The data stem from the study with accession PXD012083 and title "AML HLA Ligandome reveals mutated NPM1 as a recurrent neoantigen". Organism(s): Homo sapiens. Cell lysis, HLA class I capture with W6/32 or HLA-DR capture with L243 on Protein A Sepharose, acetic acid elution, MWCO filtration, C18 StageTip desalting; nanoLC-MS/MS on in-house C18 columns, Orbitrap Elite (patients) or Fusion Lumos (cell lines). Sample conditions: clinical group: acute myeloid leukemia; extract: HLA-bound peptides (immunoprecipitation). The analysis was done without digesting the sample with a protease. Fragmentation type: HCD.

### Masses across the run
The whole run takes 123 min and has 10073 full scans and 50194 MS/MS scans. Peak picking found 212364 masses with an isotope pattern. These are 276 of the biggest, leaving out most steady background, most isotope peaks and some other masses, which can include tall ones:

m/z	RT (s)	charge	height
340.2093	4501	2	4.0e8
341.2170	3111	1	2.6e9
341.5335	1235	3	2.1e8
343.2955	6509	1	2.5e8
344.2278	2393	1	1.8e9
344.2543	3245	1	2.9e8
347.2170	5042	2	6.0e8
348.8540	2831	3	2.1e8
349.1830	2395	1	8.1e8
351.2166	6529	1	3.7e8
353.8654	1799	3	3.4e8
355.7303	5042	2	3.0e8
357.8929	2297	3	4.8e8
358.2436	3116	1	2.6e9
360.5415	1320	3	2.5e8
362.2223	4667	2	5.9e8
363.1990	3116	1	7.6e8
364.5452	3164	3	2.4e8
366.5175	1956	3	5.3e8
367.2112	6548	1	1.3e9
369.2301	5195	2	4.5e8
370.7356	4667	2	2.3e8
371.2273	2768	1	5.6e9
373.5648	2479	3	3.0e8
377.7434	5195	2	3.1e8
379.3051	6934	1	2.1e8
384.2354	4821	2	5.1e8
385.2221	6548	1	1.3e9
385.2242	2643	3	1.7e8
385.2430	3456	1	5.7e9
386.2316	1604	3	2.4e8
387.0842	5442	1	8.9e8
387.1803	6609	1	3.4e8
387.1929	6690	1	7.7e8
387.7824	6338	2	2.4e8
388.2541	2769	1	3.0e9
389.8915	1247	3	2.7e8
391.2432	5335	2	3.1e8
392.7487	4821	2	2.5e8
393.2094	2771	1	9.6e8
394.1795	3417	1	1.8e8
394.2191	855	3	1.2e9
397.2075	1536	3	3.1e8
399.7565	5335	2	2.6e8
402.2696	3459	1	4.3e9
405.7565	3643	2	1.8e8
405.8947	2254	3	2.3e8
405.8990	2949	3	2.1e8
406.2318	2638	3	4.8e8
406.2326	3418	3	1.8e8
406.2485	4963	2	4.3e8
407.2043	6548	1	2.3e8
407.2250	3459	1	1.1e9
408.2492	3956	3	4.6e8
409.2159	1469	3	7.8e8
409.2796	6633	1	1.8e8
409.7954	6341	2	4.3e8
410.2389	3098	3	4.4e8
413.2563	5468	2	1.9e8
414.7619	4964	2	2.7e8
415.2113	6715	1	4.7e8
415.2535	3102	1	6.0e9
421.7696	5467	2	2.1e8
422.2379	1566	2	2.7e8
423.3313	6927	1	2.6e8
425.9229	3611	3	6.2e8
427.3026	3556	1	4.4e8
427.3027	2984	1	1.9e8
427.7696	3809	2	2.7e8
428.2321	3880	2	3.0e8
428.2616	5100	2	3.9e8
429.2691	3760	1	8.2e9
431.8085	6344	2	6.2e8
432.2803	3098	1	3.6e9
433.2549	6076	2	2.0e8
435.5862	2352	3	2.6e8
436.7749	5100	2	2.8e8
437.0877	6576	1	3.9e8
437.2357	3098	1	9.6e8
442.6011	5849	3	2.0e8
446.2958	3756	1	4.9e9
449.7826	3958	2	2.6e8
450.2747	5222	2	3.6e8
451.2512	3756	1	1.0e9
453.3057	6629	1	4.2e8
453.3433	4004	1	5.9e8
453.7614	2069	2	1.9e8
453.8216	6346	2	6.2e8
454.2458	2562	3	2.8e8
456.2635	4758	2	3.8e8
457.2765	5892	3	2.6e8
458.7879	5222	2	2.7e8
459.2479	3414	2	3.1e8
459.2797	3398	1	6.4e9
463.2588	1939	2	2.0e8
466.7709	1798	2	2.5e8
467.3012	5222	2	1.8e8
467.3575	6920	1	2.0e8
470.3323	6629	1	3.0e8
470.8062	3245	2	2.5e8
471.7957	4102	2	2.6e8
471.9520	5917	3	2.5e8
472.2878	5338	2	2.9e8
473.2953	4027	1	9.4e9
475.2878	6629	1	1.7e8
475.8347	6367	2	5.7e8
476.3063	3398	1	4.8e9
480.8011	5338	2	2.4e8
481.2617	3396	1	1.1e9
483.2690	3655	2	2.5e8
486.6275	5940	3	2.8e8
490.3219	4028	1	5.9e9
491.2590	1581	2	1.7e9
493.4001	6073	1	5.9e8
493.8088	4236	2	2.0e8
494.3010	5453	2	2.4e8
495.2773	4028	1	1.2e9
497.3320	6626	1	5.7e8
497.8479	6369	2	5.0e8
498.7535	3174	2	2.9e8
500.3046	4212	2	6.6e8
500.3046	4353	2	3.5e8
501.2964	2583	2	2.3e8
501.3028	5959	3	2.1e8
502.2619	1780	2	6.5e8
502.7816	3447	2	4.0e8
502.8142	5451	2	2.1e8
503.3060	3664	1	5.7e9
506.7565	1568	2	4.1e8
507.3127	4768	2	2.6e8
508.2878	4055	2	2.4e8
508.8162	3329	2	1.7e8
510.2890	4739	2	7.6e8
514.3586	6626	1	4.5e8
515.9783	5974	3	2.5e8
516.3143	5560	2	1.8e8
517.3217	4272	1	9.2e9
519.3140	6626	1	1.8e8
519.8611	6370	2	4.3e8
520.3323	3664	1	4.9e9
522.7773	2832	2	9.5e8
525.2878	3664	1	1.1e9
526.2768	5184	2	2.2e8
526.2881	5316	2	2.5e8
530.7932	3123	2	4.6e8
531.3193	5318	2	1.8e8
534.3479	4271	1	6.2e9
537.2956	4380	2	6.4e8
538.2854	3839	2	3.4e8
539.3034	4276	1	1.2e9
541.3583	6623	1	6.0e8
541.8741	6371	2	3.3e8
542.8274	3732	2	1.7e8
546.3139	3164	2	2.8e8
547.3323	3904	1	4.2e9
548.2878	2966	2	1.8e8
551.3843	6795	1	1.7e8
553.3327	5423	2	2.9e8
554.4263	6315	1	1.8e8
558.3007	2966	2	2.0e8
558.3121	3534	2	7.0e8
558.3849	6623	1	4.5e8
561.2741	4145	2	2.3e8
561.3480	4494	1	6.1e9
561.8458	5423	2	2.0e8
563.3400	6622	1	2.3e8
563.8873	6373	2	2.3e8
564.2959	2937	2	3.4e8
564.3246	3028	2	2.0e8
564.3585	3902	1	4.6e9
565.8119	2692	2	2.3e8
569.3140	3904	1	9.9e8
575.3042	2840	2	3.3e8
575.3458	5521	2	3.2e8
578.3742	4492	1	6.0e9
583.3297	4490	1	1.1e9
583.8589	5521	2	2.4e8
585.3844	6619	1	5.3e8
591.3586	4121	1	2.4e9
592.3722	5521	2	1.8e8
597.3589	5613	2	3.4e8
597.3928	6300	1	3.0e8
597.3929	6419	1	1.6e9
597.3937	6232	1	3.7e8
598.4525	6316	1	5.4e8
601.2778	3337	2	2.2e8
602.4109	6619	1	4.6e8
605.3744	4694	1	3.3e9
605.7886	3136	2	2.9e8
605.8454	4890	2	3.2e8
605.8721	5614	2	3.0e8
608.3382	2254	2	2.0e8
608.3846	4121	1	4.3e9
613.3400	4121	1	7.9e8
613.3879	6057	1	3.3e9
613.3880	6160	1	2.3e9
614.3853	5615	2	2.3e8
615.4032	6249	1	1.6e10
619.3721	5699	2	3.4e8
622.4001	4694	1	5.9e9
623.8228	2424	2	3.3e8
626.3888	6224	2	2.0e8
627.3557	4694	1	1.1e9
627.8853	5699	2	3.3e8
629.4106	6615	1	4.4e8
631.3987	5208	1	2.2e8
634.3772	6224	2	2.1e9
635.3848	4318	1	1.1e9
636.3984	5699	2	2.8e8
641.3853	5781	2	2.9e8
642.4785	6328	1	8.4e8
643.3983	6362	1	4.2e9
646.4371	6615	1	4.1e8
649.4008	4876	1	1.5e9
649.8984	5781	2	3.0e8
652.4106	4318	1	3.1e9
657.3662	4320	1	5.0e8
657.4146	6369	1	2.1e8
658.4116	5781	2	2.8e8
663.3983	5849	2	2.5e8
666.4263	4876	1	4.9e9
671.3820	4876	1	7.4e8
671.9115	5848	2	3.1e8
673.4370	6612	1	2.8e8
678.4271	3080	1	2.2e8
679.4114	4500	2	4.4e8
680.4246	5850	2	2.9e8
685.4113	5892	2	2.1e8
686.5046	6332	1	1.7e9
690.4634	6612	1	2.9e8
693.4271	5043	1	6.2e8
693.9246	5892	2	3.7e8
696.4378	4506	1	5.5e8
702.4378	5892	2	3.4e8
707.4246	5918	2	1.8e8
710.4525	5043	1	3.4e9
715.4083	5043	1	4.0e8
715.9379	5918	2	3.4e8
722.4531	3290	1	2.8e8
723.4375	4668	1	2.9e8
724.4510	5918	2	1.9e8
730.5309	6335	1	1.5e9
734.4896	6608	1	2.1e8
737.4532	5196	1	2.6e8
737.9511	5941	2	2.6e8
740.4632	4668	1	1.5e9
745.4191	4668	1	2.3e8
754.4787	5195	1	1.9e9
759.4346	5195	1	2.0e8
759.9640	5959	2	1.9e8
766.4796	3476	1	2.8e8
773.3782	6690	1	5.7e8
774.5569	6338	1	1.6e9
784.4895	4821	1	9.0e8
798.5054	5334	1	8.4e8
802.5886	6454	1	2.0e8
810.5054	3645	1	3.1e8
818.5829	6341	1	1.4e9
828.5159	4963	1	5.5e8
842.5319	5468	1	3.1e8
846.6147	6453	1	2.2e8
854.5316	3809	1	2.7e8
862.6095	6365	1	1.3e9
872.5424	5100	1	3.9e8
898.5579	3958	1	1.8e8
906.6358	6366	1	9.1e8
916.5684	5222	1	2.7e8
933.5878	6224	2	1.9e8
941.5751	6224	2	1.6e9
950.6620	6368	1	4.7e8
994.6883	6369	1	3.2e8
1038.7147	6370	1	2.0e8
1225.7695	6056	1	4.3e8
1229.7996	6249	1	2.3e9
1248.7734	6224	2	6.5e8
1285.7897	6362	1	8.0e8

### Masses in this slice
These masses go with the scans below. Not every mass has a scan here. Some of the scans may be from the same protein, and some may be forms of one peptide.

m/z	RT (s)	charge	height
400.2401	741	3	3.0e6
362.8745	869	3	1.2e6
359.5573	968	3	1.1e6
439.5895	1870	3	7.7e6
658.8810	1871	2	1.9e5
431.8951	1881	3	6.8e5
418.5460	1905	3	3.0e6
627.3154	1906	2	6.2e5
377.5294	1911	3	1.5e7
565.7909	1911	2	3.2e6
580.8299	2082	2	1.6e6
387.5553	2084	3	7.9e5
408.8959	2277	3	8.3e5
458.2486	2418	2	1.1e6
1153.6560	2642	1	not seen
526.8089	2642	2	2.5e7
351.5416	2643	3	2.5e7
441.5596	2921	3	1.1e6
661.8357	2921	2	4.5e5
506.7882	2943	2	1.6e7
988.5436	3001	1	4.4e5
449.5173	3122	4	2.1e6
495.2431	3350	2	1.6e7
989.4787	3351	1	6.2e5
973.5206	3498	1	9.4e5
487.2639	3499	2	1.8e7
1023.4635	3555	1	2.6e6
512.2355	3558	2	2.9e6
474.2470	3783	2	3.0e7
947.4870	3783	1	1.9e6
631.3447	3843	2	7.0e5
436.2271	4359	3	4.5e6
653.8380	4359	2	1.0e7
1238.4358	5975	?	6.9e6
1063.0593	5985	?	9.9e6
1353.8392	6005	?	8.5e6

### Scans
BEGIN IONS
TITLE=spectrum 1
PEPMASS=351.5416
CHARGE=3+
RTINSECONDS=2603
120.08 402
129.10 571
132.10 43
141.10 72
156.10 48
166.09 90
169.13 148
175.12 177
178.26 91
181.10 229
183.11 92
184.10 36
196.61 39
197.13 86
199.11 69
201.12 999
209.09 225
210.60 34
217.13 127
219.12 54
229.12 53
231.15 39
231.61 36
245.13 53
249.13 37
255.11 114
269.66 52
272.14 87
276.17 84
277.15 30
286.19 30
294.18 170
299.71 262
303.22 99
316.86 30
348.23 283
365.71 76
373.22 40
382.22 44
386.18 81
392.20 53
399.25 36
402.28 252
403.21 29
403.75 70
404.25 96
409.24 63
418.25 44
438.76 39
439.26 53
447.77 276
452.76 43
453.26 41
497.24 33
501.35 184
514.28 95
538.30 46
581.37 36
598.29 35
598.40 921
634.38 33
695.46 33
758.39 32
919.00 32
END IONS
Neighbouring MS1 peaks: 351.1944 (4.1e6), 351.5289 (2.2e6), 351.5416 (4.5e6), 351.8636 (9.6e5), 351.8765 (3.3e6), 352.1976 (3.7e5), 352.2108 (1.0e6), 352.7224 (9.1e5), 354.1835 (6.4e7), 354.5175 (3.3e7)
Fragment matches: y1+ +R at 175.12 | y2+ +K at 303.22 | y3+ +V at 402.28 | y4+ +V at 501.35 | y5+ +P at 598.40 | y5++ at 299.71 | y6+ +P at 695.46 | y6++ at 348.23 | b2+ +DL at 229.12 | y2-NH3+ at 286.19 | y5-NH3+ at 581.37 | y7-H2O++ at 403.75 | a2+ at 201.12 | int. PV-CO at 169.13 | int. PV at 197.13 | int. PPV at 294.18
Peptide: DLEPPVVKR
Assignment confidence: 0.99
Source protein: Protein phosphatase 1 regulatory subunit 12A (PPP1R12A, O14974)

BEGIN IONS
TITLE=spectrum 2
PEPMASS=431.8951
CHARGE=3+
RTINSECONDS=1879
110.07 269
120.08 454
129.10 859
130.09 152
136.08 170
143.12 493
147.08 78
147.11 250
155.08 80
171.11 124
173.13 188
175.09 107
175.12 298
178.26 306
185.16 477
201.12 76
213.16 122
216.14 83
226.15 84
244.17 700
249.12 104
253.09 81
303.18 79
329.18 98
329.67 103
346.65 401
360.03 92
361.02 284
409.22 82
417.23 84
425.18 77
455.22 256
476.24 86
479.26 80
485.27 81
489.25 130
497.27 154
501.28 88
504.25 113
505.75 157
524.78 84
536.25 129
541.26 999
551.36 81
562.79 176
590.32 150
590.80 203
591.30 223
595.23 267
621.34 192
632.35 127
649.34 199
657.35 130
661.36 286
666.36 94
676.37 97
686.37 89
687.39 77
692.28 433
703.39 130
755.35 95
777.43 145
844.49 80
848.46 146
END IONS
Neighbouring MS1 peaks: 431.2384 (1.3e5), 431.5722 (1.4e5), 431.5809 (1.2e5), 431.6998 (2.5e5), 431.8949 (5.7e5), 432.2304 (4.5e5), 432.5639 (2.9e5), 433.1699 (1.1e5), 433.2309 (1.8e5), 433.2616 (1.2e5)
Fragment matches: y1+ +R at 175.12 | y4+ +YYR at 657.35 | y4++ at 329.18 | y6++ +HD at 455.22 | y7++ +T at 505.75 | y8++ +A at 541.26 | y9++ +V at 590.80 | b2+ +LV at 213.16 | y5-NH3+ at 755.35 | a2+ at 185.16 | int. VATH at 409.22 | int. ATHD at 425.18 | immonium H at 110.07 | immonium Y at 136.08 | y9++ M+1 at 591.30
Peptide: LVATHDYYRR
Assignment confidence: 0.99
Source protein: Pancreatic progenitor cell differentiation and proliferation factor (PPDPF, Q9H3Y8)

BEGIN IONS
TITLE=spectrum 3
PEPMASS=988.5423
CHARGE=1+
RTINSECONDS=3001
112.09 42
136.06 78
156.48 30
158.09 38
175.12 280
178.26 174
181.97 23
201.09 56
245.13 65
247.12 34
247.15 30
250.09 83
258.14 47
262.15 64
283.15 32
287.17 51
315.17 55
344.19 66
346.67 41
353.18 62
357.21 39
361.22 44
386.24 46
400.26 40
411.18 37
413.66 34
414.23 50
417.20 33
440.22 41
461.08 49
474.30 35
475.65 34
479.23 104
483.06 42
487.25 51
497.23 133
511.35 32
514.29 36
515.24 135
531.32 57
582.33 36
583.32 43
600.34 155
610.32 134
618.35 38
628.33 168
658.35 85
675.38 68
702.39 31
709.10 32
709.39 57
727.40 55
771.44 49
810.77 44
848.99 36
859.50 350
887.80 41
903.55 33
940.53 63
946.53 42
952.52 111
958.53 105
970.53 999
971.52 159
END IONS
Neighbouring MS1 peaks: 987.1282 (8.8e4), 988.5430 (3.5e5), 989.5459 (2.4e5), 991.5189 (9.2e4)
Fragment matches: y1+ +R at 175.12 | y2+ +S at 262.15 | y3+ +V at 361.22 | y4+ +L at 474.30 | y5+ +G at 531.32 | y6+ +S at 618.35 | y7+ +G at 675.38 | y9+ +AL at 859.50 | b2+ +EA at 201.09 | b6+ at 515.24 | b7+ +L at 628.33 | b8+ +V at 727.40 | y5-NH3+ at 514.29 | y6-H2O+ at 600.34 | y7-NH3+ at 658.35 | y8-NH3+ at 771.44 | b5-H2O+ at 440.22 | b6-H2O+ at 497.23 | b7-H2O+ at 610.32 | b8-H2O+ at 709.39 | a6+ at 487.25 | parent-H2O+ at 970.53 | parent-NH3+ at 971.52 | int. LGS at 258.14 | int. LGSG at 315.17 | int. SGLV at 357.21 | immonium R-NH3 at 112.09
Peptide: EALGSGLVSR
Assignment confidence: 0.99
Source protein: Delta(3,5)-Delta(2,4)-dienoyl-CoA isomerase, mitochondrial (ECH1, Q13011)

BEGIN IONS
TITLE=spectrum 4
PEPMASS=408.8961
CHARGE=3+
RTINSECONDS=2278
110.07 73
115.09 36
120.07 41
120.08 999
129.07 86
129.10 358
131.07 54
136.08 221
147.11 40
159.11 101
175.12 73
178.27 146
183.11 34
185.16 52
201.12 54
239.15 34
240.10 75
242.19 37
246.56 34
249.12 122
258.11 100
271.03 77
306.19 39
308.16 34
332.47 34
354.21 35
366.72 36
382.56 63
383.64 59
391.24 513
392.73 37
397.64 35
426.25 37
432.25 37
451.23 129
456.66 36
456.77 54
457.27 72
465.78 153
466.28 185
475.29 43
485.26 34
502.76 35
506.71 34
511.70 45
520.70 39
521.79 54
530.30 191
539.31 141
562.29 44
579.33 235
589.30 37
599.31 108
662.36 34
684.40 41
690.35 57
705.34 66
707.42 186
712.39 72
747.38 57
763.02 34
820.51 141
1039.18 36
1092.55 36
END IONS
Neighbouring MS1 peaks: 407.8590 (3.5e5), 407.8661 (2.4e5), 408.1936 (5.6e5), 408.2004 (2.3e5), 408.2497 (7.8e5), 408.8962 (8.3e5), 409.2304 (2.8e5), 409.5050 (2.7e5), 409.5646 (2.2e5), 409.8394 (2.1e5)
Fragment matches: y3+ +ERF at 451.23 | y4+ +K at 579.33 | y5+ +K at 707.42 | y5++ at 354.21 | y6+ +I at 820.51 | y8++ +EQ at 539.31 | b8++ at 530.30 | y7-H2O++ at 465.78 | y7-NH3++ at 466.28 | b8-NH3++ at 521.79 | a2+ at 249.12 | int. EQ-H2O at 240.10 | int. IK at 242.19 | int. EQ at 258.11 | immonium F at 120.08
Peptide: FEQIKKERF
Assignment confidence: 0.99
Source protein: Structural maintenance of chromosomes protein 1A (SMC1A, Q14683)

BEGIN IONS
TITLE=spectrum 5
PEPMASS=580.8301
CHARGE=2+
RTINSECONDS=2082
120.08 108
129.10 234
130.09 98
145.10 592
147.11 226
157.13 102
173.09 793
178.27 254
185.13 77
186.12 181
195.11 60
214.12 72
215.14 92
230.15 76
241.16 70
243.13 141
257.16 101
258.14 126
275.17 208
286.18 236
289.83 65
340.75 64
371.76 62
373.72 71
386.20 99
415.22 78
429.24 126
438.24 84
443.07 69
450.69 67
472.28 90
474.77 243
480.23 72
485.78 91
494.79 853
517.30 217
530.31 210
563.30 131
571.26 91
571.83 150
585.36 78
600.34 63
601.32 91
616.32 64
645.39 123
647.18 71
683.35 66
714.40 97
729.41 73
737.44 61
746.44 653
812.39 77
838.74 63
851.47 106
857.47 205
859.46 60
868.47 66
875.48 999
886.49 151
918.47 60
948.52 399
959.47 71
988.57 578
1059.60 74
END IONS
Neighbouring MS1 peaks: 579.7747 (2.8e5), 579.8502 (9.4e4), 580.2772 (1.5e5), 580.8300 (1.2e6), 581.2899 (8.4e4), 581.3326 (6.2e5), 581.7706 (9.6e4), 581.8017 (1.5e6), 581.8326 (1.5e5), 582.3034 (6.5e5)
Fragment matches: y1+ +K at 147.11 | y2+ +Q at 275.17 | y4+ +LE at 517.30 | y5+ +K at 645.39 | y6+ +T at 746.44 | y6++ at 373.72 | y7+ +E at 875.48 | y7++ at 438.24 | y8+ +I at 988.57 | y8++ at 494.79 | y9+ +A at 1059.60 | y9++ at 530.31 | b2+ +TA at 173.09 | b3+ +I at 286.18 | b4+ +E at 415.22 | b8+ at 886.49 | y1-H2O+ at 129.10 | y1-NH3+ at 130.09 | y2-H2O+ at 257.16 | y2-NH3+ at 258.14 | y3-H2O+ at 386.20 | y6-NH3+ at 729.41 | y7-H2O+ at 857.47 | y7-H2O++ at 429.24 | y8-H2O++ at 485.78 | a2+ at 145.10 | parent-H2O++ at 571.83 | int. AI-CO at 157.13 | int. AI at 185.13 | int. IE-CO at 215.14 | int. TK at 230.15 | int. IE at 243.13 | int. IETK at 472.28
Peptide: TAIETKLEQK
Assignment confidence: 0.99
Source protein: Structural maintenance of chromosomes protein 1A (SMC1A, Q14683)

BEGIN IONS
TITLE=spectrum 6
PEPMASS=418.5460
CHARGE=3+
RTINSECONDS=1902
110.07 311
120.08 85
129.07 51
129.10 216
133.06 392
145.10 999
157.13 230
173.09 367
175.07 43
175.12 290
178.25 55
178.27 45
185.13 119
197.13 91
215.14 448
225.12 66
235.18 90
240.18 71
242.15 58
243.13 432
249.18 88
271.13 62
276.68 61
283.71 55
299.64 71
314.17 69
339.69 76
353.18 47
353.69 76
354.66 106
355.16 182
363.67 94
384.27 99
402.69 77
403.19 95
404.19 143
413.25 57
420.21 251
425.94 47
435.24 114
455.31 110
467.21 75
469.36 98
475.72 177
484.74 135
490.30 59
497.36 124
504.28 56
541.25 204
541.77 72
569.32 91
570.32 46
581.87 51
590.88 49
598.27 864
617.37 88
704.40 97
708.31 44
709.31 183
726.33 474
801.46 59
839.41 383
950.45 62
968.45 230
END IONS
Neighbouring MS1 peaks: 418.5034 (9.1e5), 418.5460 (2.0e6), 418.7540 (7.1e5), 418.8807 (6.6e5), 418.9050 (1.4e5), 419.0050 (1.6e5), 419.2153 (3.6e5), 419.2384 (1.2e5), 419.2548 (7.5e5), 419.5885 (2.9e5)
Fragment matches: y1+ +R at 175.12 | y3+ +ND at 404.19 | y4+ +H at 541.25 | y4++ at 271.13 | y5+ +G at 598.27 | y5++ at 299.64 | y6+ +Q at 726.33 | y6++ at 363.67 | y7+ +L at 839.41 | y7++ at 420.21 | y8+ +E at 968.45 | y8++ at 484.74 | b2+ +TA at 173.09 | y6-H2O+ at 708.31 | y6-NH3+ at 709.31 | y6-H2O++ at 354.66 | y6-NH3++ at 355.16 | y8-H2O+ at 950.45 | y8-H2O++ at 475.72 | a2+ at 145.10 | int. AI-CO at 157.13 | int. AI at 185.13 | int. IE-CO at 215.14 | int. IE-H2O at 225.12 | int. LQ at 242.15 | int. IE at 243.13 | int. AIE at 314.17 | immonium H at 110.07
Peptide: TAIELQGHNDR
Assignment confidence: 0.99
Source protein: WD repeat and FYVE domain-containing protein 2 (WDFY2, Q96P53)

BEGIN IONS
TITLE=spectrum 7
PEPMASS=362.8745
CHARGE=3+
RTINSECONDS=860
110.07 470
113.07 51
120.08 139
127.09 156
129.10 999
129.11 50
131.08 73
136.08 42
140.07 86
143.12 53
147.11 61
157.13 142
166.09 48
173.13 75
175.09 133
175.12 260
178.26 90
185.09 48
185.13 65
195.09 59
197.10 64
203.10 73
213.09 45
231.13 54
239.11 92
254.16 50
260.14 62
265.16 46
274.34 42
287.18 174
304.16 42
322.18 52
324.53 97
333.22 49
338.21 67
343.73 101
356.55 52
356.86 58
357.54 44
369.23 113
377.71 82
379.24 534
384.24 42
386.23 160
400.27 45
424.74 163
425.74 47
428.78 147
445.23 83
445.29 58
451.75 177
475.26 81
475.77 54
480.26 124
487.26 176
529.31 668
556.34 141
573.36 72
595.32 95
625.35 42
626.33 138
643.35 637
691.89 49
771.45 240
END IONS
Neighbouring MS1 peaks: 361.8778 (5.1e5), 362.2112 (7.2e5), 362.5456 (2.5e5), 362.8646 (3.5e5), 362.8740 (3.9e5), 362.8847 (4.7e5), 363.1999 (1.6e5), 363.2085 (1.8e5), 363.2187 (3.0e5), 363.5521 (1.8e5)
Fragment matches: y1+ +R at 175.12 | y2+ +E at 304.16 | y4+ +PK at 529.31 | y4++ at 265.16 | y5+ +N at 643.35 | y5++ at 322.18 | y6+ +K at 771.45 | y6++ at 386.23 | y7++ +M at 451.75 | y8++ +A at 487.26 | b2+ +IA at 185.13 | y5-NH3+ at 626.33 | y6-NH3++ at 377.71 | a2+ at 157.13 | int. AMKN at 445.23 | immonium R at 129.11
Peptide: IAMKNPKER
Assignment confidence: 0.99
Source protein: Structural maintenance of chromosomes protein 1A (SMC1A, Q14683)

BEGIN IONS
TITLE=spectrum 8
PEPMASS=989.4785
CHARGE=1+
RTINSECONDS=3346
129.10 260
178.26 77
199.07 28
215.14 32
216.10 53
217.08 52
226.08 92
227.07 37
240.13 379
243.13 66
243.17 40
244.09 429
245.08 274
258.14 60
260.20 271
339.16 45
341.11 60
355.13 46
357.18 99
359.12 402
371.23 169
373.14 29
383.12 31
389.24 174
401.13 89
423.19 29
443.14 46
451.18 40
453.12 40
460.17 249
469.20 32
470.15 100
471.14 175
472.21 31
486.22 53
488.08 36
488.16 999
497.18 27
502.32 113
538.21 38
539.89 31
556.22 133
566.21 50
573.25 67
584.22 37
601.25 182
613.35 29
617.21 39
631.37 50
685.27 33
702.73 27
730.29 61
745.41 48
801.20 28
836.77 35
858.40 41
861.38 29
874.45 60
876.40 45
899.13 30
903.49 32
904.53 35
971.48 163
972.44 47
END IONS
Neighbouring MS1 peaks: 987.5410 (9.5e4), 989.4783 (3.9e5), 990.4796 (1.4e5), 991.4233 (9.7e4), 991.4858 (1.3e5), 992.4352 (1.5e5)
Fragment matches: y2+ +KL at 260.20 | y3+ +E at 389.24 | y4+ +I at 502.32 | y5+ +E at 631.37 | y6+ +N at 745.41 | y7+ +E at 874.45 | b2+ +DE at 245.08 | b3+ +N at 359.12 | b4+ +E at 488.16 | b5+ +I at 601.25 | b6+ +E at 730.29 | y3-H2O+ at 371.23 | y5-H2O+ at 613.35 | b4-H2O+ at 470.15 | b4-NH3+ at 471.14 | b5-NH3+ at 584.22 | a2+ at 217.08 | a4+ at 460.17 | a5+ at 573.25 | parent-H2O+ at 971.48 | int. EI-CO at 215.14 | int. EN-CO at 216.10 | int. EN-H2O at 226.08 | int. EK-H2O at 240.13 | int. EI at 243.13 | int. EN at 244.09 | int. EK at 258.14 | int. NEI-H2O at 339.16 | int. ENE-H2O at 355.13 | int. NEI at 357.18 | int. ENE at 373.14 | int. ENEI at 486.22
Peptide: DENEIEKL
Assignment confidence: 0.99
Source protein: Structural maintenance of chromosomes protein 1A (SMC1A, Q14683)

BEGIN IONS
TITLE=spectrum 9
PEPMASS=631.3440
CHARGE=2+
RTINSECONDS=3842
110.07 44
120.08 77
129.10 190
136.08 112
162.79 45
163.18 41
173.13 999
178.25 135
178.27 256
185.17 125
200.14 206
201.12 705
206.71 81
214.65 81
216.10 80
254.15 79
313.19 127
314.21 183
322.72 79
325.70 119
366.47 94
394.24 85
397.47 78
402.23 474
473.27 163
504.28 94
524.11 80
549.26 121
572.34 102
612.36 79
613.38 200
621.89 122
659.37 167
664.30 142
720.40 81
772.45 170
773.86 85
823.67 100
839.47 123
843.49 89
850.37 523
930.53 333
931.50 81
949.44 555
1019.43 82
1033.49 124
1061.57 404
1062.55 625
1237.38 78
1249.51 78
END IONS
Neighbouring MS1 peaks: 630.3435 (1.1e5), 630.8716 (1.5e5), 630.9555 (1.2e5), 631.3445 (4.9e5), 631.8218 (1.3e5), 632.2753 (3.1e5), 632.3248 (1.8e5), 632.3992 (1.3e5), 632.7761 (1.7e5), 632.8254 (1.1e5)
Fragment matches: y4+ at 402.23 | y5+ +A at 473.27 | y6+ +V at 572.34 | y7+ +S at 659.37 | y8+ +L at 772.45 | y9+ +A at 843.49 | y10+ +S at 930.53 | y11+ +M at 1061.57 | b2+ +TV at 201.12 | y2-H2O+ at 200.14 | a2+ at 173.13 | int. PSK at 313.19
Peptide: TVMSALSVAPSKA
Assignment confidence: 0.99
Source protein: MICOS complex subunit MIC13 (MICOS13, Q5XKP0)

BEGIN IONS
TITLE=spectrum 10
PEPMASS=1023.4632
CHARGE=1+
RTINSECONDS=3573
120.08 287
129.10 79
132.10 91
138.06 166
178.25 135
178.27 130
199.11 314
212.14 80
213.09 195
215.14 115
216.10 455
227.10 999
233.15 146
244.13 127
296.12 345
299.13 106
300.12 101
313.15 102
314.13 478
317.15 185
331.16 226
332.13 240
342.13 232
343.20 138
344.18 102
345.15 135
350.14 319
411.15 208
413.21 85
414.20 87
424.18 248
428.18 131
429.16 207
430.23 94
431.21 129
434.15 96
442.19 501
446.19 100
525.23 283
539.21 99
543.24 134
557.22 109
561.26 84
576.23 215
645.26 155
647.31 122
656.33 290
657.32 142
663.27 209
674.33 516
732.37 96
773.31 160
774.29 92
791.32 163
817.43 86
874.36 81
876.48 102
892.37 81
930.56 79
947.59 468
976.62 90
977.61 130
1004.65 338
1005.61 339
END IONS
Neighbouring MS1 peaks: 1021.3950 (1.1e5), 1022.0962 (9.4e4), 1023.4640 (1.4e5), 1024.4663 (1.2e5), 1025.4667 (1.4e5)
Fragment matches: y1+ +L at 132.10 | y2+ +T at 233.15 | y6+ at 674.33 | b3+ +FSD at 350.14 | b5+ +PE at 576.23 | b6+ +S at 663.27 | b7+ +Q at 791.32 | b8+ +T at 892.37 | y2-H2O+ at 215.14 | y3-H2O+ at 343.20 | y4-H2O+ at 430.23 | y4-NH3+ at 431.21 | y6-H2O+ at 656.33 | y6-NH3+ at 657.32 | b6-H2O+ at 645.26 | b7-H2O+ at 773.31 | b7-NH3+ at 774.29 | b8-H2O+ at 874.36 | int. PES-H2O at 296.12 | int. SQT-H2O at 299.13 | int. SDP at 300.12 | int. PES at 314.13 | int. SQT at 317.15 | int. DPE at 342.13 | int. SDPE at 429.16 | int. PESQ at 442.19 | int. PESQT at 543.24 | immonium F at 120.08
Peptide: FSDPESQTL
Assignment confidence: 0.99
Source protein: Ubiquitin carboxyl-terminal hydrolase 4 (USP4, Q13107)

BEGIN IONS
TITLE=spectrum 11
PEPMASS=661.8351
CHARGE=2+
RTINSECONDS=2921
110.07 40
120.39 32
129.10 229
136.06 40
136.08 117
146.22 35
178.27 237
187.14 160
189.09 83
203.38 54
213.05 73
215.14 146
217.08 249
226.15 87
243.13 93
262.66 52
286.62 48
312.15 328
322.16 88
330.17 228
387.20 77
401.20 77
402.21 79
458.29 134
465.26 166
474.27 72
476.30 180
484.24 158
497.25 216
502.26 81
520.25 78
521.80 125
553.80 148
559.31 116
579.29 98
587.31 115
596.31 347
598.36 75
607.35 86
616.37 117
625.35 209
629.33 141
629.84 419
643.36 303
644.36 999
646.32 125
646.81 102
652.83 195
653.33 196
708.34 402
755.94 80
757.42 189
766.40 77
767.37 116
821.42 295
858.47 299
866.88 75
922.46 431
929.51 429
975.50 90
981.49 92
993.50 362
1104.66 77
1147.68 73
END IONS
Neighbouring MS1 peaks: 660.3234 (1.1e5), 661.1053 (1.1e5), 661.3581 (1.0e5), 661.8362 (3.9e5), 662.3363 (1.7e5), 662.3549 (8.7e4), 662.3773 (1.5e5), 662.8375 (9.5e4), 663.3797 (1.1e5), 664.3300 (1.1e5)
Fragment matches: y2+ +M[Oxidation]R at 322.16 | y4+ +KE at 579.29 | y5+ +E at 708.34 | y6+ +I at 821.42 | y7+ +T at 922.46 | y8+ +A at 993.50 | y8++ at 497.25 | y9++ +I at 553.80 | b2+ +DT at 217.08 | b3+ +I at 330.17 | b4+ +A at 401.20 | b5+ +T at 502.26 | y3-CH4SO+ at 387.20 | y6-CH4SO+ at 757.42 | y7-CH4SO+ at 858.47 | y8-CH4SO+ at 929.51 | y8-H2O+ at 975.50 | y8-CH4SO++ at 465.26 | y9-CH4SO++ at 521.80 | b3-H2O+ at 312.15 | b5-H2O+ at 484.24 | a2+ at 189.09 | parent-CH4SO++ at 629.84 | parent-H2O++ at 652.83 | parent-H2O++ M+1 at 653.33
Peptide: DTIATIEKEM[Oxidation]R
Assignment confidence: 0.99
Source protein: Ubiquitin carboxyl-terminal hydrolase 4 (USP4, Q13107)

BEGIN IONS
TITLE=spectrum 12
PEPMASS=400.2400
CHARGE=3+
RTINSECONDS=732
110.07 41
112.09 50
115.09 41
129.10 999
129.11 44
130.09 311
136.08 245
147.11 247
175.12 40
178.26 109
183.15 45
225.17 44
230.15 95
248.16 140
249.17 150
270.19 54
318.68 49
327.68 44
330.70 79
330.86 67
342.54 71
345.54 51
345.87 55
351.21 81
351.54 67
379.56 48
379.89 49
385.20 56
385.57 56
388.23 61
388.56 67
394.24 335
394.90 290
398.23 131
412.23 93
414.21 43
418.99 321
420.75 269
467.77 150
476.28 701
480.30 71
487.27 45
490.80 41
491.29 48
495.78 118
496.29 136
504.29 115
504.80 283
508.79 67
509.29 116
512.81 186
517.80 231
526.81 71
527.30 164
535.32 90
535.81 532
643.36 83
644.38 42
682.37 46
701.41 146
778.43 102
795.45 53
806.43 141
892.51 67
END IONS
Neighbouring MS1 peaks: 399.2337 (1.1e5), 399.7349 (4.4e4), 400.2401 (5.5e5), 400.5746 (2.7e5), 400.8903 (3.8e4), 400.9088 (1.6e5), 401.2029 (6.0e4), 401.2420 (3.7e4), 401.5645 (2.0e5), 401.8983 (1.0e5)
Fragment matches: y1+ +K at 147.11 | y2+ +T at 248.16 | b2+ +RL at 270.19 | b4++ +AR at 249.17 | b5++ +Y at 330.70 | b6++ +Y at 412.23 | b7++ +K at 476.28 | b8++ +T at 526.81 | y1-H2O+ at 129.10 | y1-NH3+ at 130.09 | y2-H2O+ at 230.15 | y6-H2O++ at 420.75 | y8-H2O++ at 512.81 | b4-NH3+ at 480.30 | b5-NH3+ at 643.36 | b6-NH3+ at 806.43 | b7-NH3++ at 467.77 | b8-H2O++ at 517.80 | a1+ at 129.11 | parent-H2O+++ at 394.24 | int. LARY at 504.29 | immonium R-NH3 at 112.09 | immonium Y at 136.08
Peptide: RLARYYKTK
Assignment confidence: 0.99
Source protein: Small ribosomal subunit protein uS15 (RPS13, P62277)

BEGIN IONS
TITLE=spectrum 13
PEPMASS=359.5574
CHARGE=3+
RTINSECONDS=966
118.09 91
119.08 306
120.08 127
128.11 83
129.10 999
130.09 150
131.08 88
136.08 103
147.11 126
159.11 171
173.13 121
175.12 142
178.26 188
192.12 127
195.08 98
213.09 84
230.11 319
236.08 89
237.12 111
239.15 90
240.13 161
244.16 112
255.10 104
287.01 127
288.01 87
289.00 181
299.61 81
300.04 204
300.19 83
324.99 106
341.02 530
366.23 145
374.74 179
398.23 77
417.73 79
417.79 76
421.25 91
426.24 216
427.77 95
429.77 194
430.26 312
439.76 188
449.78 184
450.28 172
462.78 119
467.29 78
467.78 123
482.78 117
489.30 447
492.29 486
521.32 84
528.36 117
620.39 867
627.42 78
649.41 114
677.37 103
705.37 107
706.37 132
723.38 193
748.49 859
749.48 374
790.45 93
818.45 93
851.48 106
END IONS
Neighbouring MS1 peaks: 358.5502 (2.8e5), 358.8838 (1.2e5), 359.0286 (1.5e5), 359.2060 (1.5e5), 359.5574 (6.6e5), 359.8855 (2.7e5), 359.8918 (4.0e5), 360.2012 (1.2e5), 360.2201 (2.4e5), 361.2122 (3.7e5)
Fragment matches: y1+ +V at 118.09 | y3+ +RF at 421.25 | y4+ +A at 492.29 | y5+ +K at 620.39 | y6+ +K at 748.49 | y6++ at 374.74 | y8++ +TQ at 489.30 | y6-NH3++ at 366.23 | y7-NH3++ at 430.26 | a2+ at 173.13 | immonium F at 120.08
Peptide: VTQKKARFV
Assignment confidence: 0.99
Source protein: Cysteinyl leukotriene receptor 1 (CYSLTR1, Q9Y271)

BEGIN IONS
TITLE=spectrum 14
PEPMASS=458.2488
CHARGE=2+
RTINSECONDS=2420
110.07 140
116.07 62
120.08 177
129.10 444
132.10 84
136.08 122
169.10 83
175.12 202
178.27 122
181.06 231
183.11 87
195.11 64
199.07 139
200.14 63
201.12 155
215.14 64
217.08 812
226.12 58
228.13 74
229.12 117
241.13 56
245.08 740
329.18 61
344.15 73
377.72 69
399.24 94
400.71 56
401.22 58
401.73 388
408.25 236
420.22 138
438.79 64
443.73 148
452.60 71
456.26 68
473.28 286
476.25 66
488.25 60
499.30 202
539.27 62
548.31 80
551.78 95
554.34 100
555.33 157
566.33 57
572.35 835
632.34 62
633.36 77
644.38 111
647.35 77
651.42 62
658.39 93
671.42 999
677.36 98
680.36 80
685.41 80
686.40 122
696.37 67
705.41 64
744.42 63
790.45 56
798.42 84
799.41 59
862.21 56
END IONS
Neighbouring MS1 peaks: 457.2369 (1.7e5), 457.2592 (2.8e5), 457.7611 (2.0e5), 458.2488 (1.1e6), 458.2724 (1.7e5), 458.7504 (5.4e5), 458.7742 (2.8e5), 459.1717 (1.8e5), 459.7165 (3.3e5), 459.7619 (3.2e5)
Fragment matches: y4+ at 473.28 | y5+ +V at 572.35 | y6+ +V at 671.42 | b2+ +DE at 245.08 | b3+ +V at 344.15 | y2-H2O+ at 228.13 | y2-NH3+ at 229.12 | y4-NH3+ at 456.26 | y5-NH3+ at 555.33 | a2+ at 217.08
Peptide: DEVVRAQV
Assignment confidence: 0.99
Source protein: Structural maintenance of chromosomes protein 1A (SMC1A, Q14683)

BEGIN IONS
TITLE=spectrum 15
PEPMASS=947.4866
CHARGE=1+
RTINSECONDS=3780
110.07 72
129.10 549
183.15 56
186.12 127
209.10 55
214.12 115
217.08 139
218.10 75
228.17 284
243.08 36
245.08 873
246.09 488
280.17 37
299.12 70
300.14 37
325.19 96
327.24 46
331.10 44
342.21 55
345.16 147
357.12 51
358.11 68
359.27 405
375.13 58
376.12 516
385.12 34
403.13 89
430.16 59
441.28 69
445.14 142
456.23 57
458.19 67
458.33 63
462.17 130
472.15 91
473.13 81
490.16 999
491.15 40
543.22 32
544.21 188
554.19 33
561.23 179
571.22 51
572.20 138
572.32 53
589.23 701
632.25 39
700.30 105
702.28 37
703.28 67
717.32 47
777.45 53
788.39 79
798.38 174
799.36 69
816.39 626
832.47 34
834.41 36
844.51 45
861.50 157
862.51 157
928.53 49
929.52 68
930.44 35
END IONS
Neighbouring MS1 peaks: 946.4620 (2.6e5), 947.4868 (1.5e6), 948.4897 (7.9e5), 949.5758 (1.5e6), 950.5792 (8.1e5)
Fragment matches: y3+ +KVL at 359.27 | y4+ +V at 458.33 | b2+ +DE at 245.08 | b3+ +M at 376.12 | b4+ +N at 490.16 | b5+ +V at 589.23 | b6+ +K at 717.32 | b7+ +V at 816.39 | b4-H2O+ at 472.15 | b4-NH3+ at 473.13 | b5-H2O+ at 571.22 | b5-NH3+ at 572.20 | b6-NH3+ at 700.30 | b7-H2O+ at 798.38 | b7-NH3+ at 799.36 | a2+ at 217.08 | a4+ at 462.17 | a5+ at 561.23 | a7+ at 788.39 | int. NV-CO at 186.12 | int. NV at 214.12 | int. MN-CO at 218.10 | int. VK at 228.17 | int. MN at 246.09 | int. VKV at 327.24 | int. MNV at 345.16 | int. EMN-H2O at 357.12 | int. EMN at 375.13 | int. NVKV at 441.28
Peptide: DEMNVKVL
Assignment confidence: 0.99
Source protein: Myosin light polypeptide 6 (MYL6, P60660)

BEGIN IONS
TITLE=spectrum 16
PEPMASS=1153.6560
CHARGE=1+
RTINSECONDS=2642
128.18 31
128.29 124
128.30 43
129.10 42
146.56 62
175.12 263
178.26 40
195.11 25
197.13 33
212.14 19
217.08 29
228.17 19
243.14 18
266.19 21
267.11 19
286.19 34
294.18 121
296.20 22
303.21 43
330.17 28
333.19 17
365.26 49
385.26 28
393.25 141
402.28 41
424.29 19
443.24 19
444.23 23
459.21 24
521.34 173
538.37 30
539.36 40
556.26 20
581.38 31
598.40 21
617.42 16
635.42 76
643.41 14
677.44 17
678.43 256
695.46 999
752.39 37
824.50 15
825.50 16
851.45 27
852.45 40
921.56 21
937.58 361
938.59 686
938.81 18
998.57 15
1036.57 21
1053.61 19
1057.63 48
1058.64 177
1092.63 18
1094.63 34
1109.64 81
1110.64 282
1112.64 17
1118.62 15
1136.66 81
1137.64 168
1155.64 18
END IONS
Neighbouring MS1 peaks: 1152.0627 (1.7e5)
Compared with scan 1, this peptide measures about 101.05 Da heavier. Recurring here: that scan's y1+, y2+, y3+, y5+ and y6+. Moved by the same mass: scan 1's b2+ to 330.17 (b3+ here).
Fragment matches: y1+ +R at 175.12 | y2+ +K at 303.21 | y3+ +V at 402.28 | y5+ +PV at 598.40 | y6+ +P at 695.46 | y7+ +E at 824.50 | y8+ +L at 937.58 | b2+ +TD at 217.08 | b3+ +L at 330.17 | b4+ +E at 459.21 | b5+ +P at 556.26 | b7+ +PV at 752.39 | b8+ +V at 851.45 | y5-NH3+ at 581.38 | y6-NH3+ at 678.43 | int. PP at 195.11 | int. PV at 197.13 | int. VK at 228.17 | int. LE at 243.14 | int. PPV at 294.18 | int. PVV at 296.20 | int. PPVV at 393.25 | int. PVVK at 424.29 | int. PPVVK at 521.34 | y7+ M+1 at 825.50
Peptide: TDLEPPVVKR
Assignment confidence: 0.99
Source protein: Protein phosphatase 1 regulatory subunit 12A (PPP1R12A, O14974)

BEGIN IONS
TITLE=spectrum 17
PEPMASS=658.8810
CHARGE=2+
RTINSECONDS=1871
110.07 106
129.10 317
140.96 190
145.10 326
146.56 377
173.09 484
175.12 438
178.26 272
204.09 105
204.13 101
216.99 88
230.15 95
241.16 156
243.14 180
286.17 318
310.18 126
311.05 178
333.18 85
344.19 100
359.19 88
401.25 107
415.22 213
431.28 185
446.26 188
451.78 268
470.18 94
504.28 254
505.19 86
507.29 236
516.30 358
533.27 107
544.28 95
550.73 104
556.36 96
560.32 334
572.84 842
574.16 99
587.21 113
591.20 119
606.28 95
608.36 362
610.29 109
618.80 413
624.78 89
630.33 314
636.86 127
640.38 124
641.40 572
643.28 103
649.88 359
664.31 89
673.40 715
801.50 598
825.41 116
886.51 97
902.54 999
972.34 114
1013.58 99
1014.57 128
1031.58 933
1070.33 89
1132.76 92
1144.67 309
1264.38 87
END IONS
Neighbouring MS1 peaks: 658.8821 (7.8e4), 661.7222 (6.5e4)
Against scan 5, the neutral mass is about 156.10 Da heavier. The peaks in common include scan 5's b2+, b3+, b4+ and b8+. Moved by the same mass, divided by the ion's charge: that scan's y2+ to 431.28 (y3+ here), y4+ to 673.40 (y5+ here), y5+ to 801.50 (y6+ here), y6+ to 902.54 (y7+ here), y6++ to 451.78 (y7++ here).
Fragment matches: y1+ +R at 175.12 | y3+ +QK at 431.28 | y4+ +E at 560.32 | y5+ +L at 673.40 | y6+ +K at 801.50 | y6++ at 401.25 | y7+ +T at 902.54 | y7++ at 451.78 | y8+ +E at 1031.58 | y8++ at 516.30 | y9+ +I at 1144.67 | y9++ at 572.84 | y10++ +A at 608.36 | b2+ +TA at 173.09 | b3+ +I at 286.17 | b4+ +E at 415.22 | b8+ at 886.51 | b9+ +Q at 1014.57 | y8-H2O+ at 1013.58 | y8-H2O++ at 507.29 | a2+ at 145.10 | parent-H2O++ at 649.88 | int. TK at 230.15 | int. IE at 243.14
Peptide: TAIETKLEQKR
Assignment confidence: 0.99
Source protein: Structural maintenance of chromosomes protein 1A (SMC1A, Q14683)

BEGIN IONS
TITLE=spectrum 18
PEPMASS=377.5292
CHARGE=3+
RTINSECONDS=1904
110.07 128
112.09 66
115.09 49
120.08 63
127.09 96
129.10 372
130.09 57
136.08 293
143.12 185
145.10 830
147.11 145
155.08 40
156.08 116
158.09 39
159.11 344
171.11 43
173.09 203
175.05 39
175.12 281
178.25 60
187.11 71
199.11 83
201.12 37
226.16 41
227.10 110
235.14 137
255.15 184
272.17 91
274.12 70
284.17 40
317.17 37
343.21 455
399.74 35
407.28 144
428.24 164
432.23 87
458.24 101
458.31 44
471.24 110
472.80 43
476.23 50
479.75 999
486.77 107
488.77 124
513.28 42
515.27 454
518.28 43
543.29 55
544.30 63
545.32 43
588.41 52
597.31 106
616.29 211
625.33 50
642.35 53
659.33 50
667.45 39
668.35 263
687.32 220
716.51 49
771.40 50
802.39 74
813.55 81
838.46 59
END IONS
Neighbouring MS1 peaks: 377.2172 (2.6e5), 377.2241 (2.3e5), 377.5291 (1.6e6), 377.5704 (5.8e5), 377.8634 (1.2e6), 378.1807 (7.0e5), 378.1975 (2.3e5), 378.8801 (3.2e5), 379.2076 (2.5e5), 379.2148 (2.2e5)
Fragment matches: y1+ +R at 175.12 | y2+ +P at 272.17 | y3+ +A at 343.21 | y4+ +D at 458.24 | y7++ +LAR at 399.74 | y8++ +G at 428.24 | y9++ +C at 479.75 | y10++ +A at 515.27 | b2+ +TA at 173.09 | y1-NH3+ at 158.09 | y2-NH3+ at 255.15 | y5-NH3+ at 597.31 | y6-NH3+ at 668.35 | y8-NH3+ at 838.46 | y9-NH3++ at 471.24 | b2-H2O+ at 155.08 | a2+ at 145.10 | int. GL-CO at 143.12 | int. GL at 171.11 | int. AC at 175.05 | int. CGL at 274.12 | immonium R-NH3 at 112.09
Peptide: TACGLARDAPR
Assignment confidence: 0.99
Source protein: Pancreatic progenitor cell differentiation and proliferation factor (PPDPF, Q9H3Y8)

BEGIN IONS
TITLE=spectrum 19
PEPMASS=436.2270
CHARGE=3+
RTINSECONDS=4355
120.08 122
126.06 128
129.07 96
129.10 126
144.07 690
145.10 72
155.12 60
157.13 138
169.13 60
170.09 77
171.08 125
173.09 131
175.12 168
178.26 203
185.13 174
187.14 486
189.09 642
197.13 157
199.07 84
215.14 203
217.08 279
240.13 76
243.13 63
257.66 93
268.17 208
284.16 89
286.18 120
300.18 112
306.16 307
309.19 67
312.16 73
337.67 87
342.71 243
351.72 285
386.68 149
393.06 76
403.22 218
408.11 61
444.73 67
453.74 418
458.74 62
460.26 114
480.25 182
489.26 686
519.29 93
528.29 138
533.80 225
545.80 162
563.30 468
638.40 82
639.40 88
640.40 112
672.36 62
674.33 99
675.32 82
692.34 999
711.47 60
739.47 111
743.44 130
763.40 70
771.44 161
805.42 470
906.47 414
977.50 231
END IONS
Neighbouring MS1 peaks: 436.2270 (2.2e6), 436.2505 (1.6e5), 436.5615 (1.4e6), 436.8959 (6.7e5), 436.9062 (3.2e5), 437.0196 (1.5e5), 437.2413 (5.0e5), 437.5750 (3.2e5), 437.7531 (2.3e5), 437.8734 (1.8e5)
Against scan 11, this peptide measures about 16.00 Da lighter. Shared peaks include that scan's b2+. Moved by the same mass: that scan's y2+ to 306.16, y4+ to 563.30, y5+ to 692.34, y6+ to 805.42, y7+ to 906.47.
Fragment matches: y1+ +R at 175.12 | y2+ +M at 306.16 | y4+ +KE at 563.30 | y5+ +E at 692.34 | y6+ +I at 805.42 | y6++ at 403.22 | y7+ +T at 906.47 | y7++ at 453.74 | y8+ +A at 977.50 | y8++ at 489.26 | y9++ +I at 545.80 | b2+ +DT at 217.08 | y5-H2O+ at 674.33 | y5-NH3+ at 675.32 | y5-H2O++ at 337.67 | y7-H2O++ at 444.73 | y8-H2O++ at 480.25 | b2-H2O+ at 199.07 | b3-H2O+ at 312.16 | a2+ at 189.09 | int. AT-CO at 145.10 | int. IA-CO at 157.13 | int. AT at 173.09 | int. IA at 185.13 | int. TI-CO at 187.14 | int. TI-H2O at 197.13 | int. TI at 215.14 | int. IE at 243.13 | int. TIA-H2O at 268.17 | int. TIA at 286.18
Peptide: DTIATIEKEMR
Assignment confidence: 0.99
Source protein: Ubiquitin carboxyl-terminal hydrolase 4 (USP4, Q13107)

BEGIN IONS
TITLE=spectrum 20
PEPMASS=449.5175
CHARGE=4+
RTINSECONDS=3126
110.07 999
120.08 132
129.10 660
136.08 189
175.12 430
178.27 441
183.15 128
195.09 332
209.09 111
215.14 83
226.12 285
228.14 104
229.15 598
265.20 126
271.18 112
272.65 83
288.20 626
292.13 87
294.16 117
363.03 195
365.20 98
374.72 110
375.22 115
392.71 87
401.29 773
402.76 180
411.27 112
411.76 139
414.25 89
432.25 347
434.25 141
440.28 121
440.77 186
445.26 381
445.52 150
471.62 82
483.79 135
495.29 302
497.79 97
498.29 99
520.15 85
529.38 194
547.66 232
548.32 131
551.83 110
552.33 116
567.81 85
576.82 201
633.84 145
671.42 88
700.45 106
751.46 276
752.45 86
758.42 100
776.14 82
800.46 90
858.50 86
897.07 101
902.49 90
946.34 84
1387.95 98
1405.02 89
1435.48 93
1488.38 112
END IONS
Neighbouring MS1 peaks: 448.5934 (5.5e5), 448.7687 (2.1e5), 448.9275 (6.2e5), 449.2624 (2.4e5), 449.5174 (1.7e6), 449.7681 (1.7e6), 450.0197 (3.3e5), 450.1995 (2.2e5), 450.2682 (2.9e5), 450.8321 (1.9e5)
Fragment matches: y1+ +R at 175.12 | y2+ +L at 288.20 | y3+ +I at 401.29 | y4+ +K at 529.38 | y4++ at 265.20 | y6+ +GN at 700.45 | y13++ at 751.46 | b2+ +HG at 195.09 | b3+ +V at 294.16 | b4+ +A at 365.20 | b7++ +QVR at 374.72 | b9++ +FV at 497.79 | b10++ +T at 548.32 | b11++ +G at 576.82 | b12++ +N at 633.84 | y2-NH3+ at 271.18 | b11-H2O++ at 567.81 | parent-NH3++++ at 445.26 | int. QV at 228.14 | immonium H at 110.07 | immonium F at 120.08 | parent-NH3++++ M+1 at 445.52
Peptide: HGVAQVRFVTGNKILR
Assignment confidence: 0.99
Source protein: Small ribosomal subunit protein uS15 (RPS13, P62277)

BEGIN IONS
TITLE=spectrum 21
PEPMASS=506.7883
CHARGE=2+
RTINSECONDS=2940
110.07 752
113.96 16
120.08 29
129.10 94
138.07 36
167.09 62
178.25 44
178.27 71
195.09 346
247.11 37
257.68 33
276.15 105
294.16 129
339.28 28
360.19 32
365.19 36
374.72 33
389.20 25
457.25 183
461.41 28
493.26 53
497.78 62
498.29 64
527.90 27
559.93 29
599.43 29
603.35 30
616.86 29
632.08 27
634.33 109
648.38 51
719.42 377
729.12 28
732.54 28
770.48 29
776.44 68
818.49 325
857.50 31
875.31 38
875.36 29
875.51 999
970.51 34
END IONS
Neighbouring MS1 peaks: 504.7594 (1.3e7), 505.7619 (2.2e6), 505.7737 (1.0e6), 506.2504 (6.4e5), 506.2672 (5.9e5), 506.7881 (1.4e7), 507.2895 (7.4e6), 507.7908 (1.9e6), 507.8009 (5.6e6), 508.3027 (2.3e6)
Relative to scan 20, the neutral mass is about 782.48 Da lighter. The peaks in common include scan 20's b2+, b3+, b4+ and b7++.
Fragment matches: y5+ at 648.38 | y6+ +A at 719.42 | y7+ +V at 818.49 | y8+ +G at 875.51 | b2+ +HG at 195.09 | b3+ +V at 294.16 | b4+ +A at 365.19 | b5+ +Q at 493.26 | b7++ +VR at 374.72 | b3-H2O+ at 276.15 | a2+ at 167.09 | parent-H2O++ at 497.78 | immonium H at 110.07 | immonium F at 120.08 | parent-H2O++ M+1 at 498.29
Peptide: HGVAQVRFV
Assignment confidence: 0.99
Source protein: Small ribosomal subunit protein uS15 (RPS13, P62277)

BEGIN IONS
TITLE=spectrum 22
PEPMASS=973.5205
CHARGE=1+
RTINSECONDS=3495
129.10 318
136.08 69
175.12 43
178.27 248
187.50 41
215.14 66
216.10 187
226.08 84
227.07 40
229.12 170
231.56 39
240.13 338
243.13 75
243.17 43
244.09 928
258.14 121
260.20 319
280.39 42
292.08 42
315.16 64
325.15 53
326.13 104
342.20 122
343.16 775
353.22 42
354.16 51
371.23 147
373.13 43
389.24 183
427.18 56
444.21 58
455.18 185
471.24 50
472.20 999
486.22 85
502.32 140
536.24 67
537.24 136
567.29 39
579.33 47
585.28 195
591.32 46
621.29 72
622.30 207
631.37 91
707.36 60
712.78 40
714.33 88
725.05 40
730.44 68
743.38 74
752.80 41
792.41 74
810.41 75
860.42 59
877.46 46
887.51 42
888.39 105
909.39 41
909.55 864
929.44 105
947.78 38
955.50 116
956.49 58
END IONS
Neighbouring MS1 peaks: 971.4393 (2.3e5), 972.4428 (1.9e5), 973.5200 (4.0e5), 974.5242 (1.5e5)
Fragment matches: y2+ +KL at 260.20 | y3+ +E at 389.24 | y4+ +I at 502.32 | y5+ +E at 631.37 | y6+ +V at 730.44 | b2+ +NE at 244.09 | b3+ +V at 343.16 | b4+ +E at 472.20 | b5+ +I at 585.28 | b6+ +E at 714.33 | y3-H2O+ at 371.23 | b4-NH3+ at 455.18 | a2+ at 216.10 | a3+ at 315.16 | a4+ at 444.21 | parent-H2O+ at 955.50 | parent-NH3+ at 956.49 | int. EI-CO at 215.14 | int. EV at 229.12 | int. EK-H2O at 240.13 | int. EI at 243.13 | int. EK at 258.14 | int. VEI at 342.20 | int. EVEI at 471.24
Peptide: NEVEIEKL
Assignment confidence: 0.99
Source protein: Structural maintenance of chromosomes protein 1A (SMC1A, Q14683)

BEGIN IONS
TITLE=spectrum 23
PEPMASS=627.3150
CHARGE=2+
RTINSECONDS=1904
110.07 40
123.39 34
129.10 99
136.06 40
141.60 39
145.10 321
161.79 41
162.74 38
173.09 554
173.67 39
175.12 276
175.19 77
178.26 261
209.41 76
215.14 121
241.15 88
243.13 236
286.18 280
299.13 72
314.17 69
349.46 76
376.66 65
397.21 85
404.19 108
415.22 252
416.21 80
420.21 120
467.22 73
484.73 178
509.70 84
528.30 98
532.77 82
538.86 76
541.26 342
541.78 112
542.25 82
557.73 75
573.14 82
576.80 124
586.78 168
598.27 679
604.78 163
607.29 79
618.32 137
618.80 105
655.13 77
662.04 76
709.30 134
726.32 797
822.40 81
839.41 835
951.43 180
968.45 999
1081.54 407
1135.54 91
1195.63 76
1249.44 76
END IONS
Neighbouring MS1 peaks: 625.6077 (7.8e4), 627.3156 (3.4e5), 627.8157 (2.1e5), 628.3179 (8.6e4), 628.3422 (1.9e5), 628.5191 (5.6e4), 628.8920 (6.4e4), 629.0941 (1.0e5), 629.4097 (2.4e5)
The same neutral mass as scan 6, at another charge and at about the same time. The peaks in common include scan 6's y1+, y3+, y5+, y6+, y7+, y7++, y8+ and y8++.
Fragment matches: y1+ +R at 175.12 | y3+ +ND at 404.19 | y5+ +GH at 598.27 | y6+ +Q at 726.32 | y7+ +L at 839.41 | y7++ at 420.21 | y8+ +E at 968.45 | y8++ at 484.73 | y9+ +I at 1081.54 | b2+ +TA at 173.09 | b3+ +I at 286.18 | b4+ +E at 415.22 | b5+ +L at 528.30 | y6-NH3+ at 709.30 | y8-NH3+ at 951.43 | y10-NH3+ at 1135.54 | b4-H2O+ at 397.21 | a2+ at 145.10 | parent-H2O++ at 618.32 | parent-NH3++ at 618.80 | int. IE-CO at 215.14 | int. IE at 243.13 | int. AIE at 314.17 | immonium H at 110.07
Peptide: TAIELQGHNDR
Assignment confidence: 0.99
Source protein: WD repeat and FYVE domain-containing protein 2 (WDFY2, Q96P53)

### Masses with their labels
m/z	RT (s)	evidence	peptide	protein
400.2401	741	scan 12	RLARYYKTK	RPS13
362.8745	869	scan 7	IAMKNPKER	SMC1A
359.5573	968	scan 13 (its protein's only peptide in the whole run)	VTQKKARFV	CYSLTR1 (rests on one peptide)
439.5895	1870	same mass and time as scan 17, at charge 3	TAIETKLEQKR	SMC1A
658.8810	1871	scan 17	TAIETKLEQKR	SMC1A
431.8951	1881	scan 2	LVATHDYYRR	PPDPF
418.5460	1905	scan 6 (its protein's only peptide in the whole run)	TAIELQGHNDR	WDFY2 (rests on one peptide)
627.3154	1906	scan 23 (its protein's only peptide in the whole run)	TAIELQGHNDR	WDFY2 (rests on one peptide)
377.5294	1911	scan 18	TACGLARDAPR	PPDPF
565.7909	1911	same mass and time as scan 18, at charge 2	TACGLARDAPR	PPDPF
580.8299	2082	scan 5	TAIETKLEQK	SMC1A
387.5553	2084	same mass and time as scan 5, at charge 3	TAIETKLEQK	SMC1A
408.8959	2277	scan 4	FEQIKKERF	SMC1A
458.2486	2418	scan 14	DEVVRAQV	SMC1A
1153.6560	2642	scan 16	TDLEPPVVKR	PPP1R12A
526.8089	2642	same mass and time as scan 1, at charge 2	DLEPPVVKR	PPP1R12A
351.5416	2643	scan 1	DLEPPVVKR	PPP1R12A
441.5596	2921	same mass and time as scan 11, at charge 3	DTIATIEKEM[Oxidation]R	USP4
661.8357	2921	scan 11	DTIATIEKEM[Oxidation]R	USP4
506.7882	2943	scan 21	HGVAQVRFV	RPS13
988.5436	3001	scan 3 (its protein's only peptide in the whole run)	EALGSGLVSR	ECH1 (rests on one peptide)
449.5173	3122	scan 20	HGVAQVRFVTGNKILR	RPS13
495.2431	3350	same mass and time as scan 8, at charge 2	DENEIEKL	SMC1A
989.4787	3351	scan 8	DENEIEKL	SMC1A
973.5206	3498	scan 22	NEVEIEKL	SMC1A
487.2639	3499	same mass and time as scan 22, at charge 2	NEVEIEKL	SMC1A
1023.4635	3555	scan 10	FSDPESQTL	USP4
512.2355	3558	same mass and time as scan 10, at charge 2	FSDPESQTL	USP4
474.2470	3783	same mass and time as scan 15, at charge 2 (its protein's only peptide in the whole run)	DEMNVKVL	MYL6 (rests on one peptide)
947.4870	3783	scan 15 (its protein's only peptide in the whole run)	DEMNVKVL	MYL6 (rests on one peptide)
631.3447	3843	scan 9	TVMSALSVAPSKA	MICOS13
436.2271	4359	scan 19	DTIATIEKEMR	USP4
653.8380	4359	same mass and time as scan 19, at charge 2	DTIATIEKEMR	USP4
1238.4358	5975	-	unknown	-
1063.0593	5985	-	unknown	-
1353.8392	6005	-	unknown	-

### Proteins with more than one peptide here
- Scans 1 and 16: 2 peptides of Protein phosphatase 1 regulatory subunit 12A (PPP1R12A, O14974). These scans cover residues 22-31 of its 1030 residues.
- Scans 2 and 18: 2 peptides of Pancreatic progenitor cell differentiation and proliferation factor (PPDPF, Q9H3Y8). These scans cover residues 10-19 and 88-98 of its 114 residues.
- Scans 4, 5, 7, 8, 14, 17 and 22: 7 peptides of Structural maintenance of chromosomes protein 1A (SMC1A, Q14683). These scans cover residues 143-151, 214-221, 231-238, 845-852, 913-923 and 1059-1067 of its 1233 residues.
- Scans 10, 11 and 19: 2 peptides of Ubiquitin carboxyl-terminal hydrolase 4 (USP4, Q13107). These scans cover residues 75-83 and 160-170 of its 963 residues.
- Scans 12, 20 and 21: 3 peptides of Small ribosomal subunit protein uS15 (RPS13, P62277). These scans cover residues 58-73 and 124-132 of its 151 residues.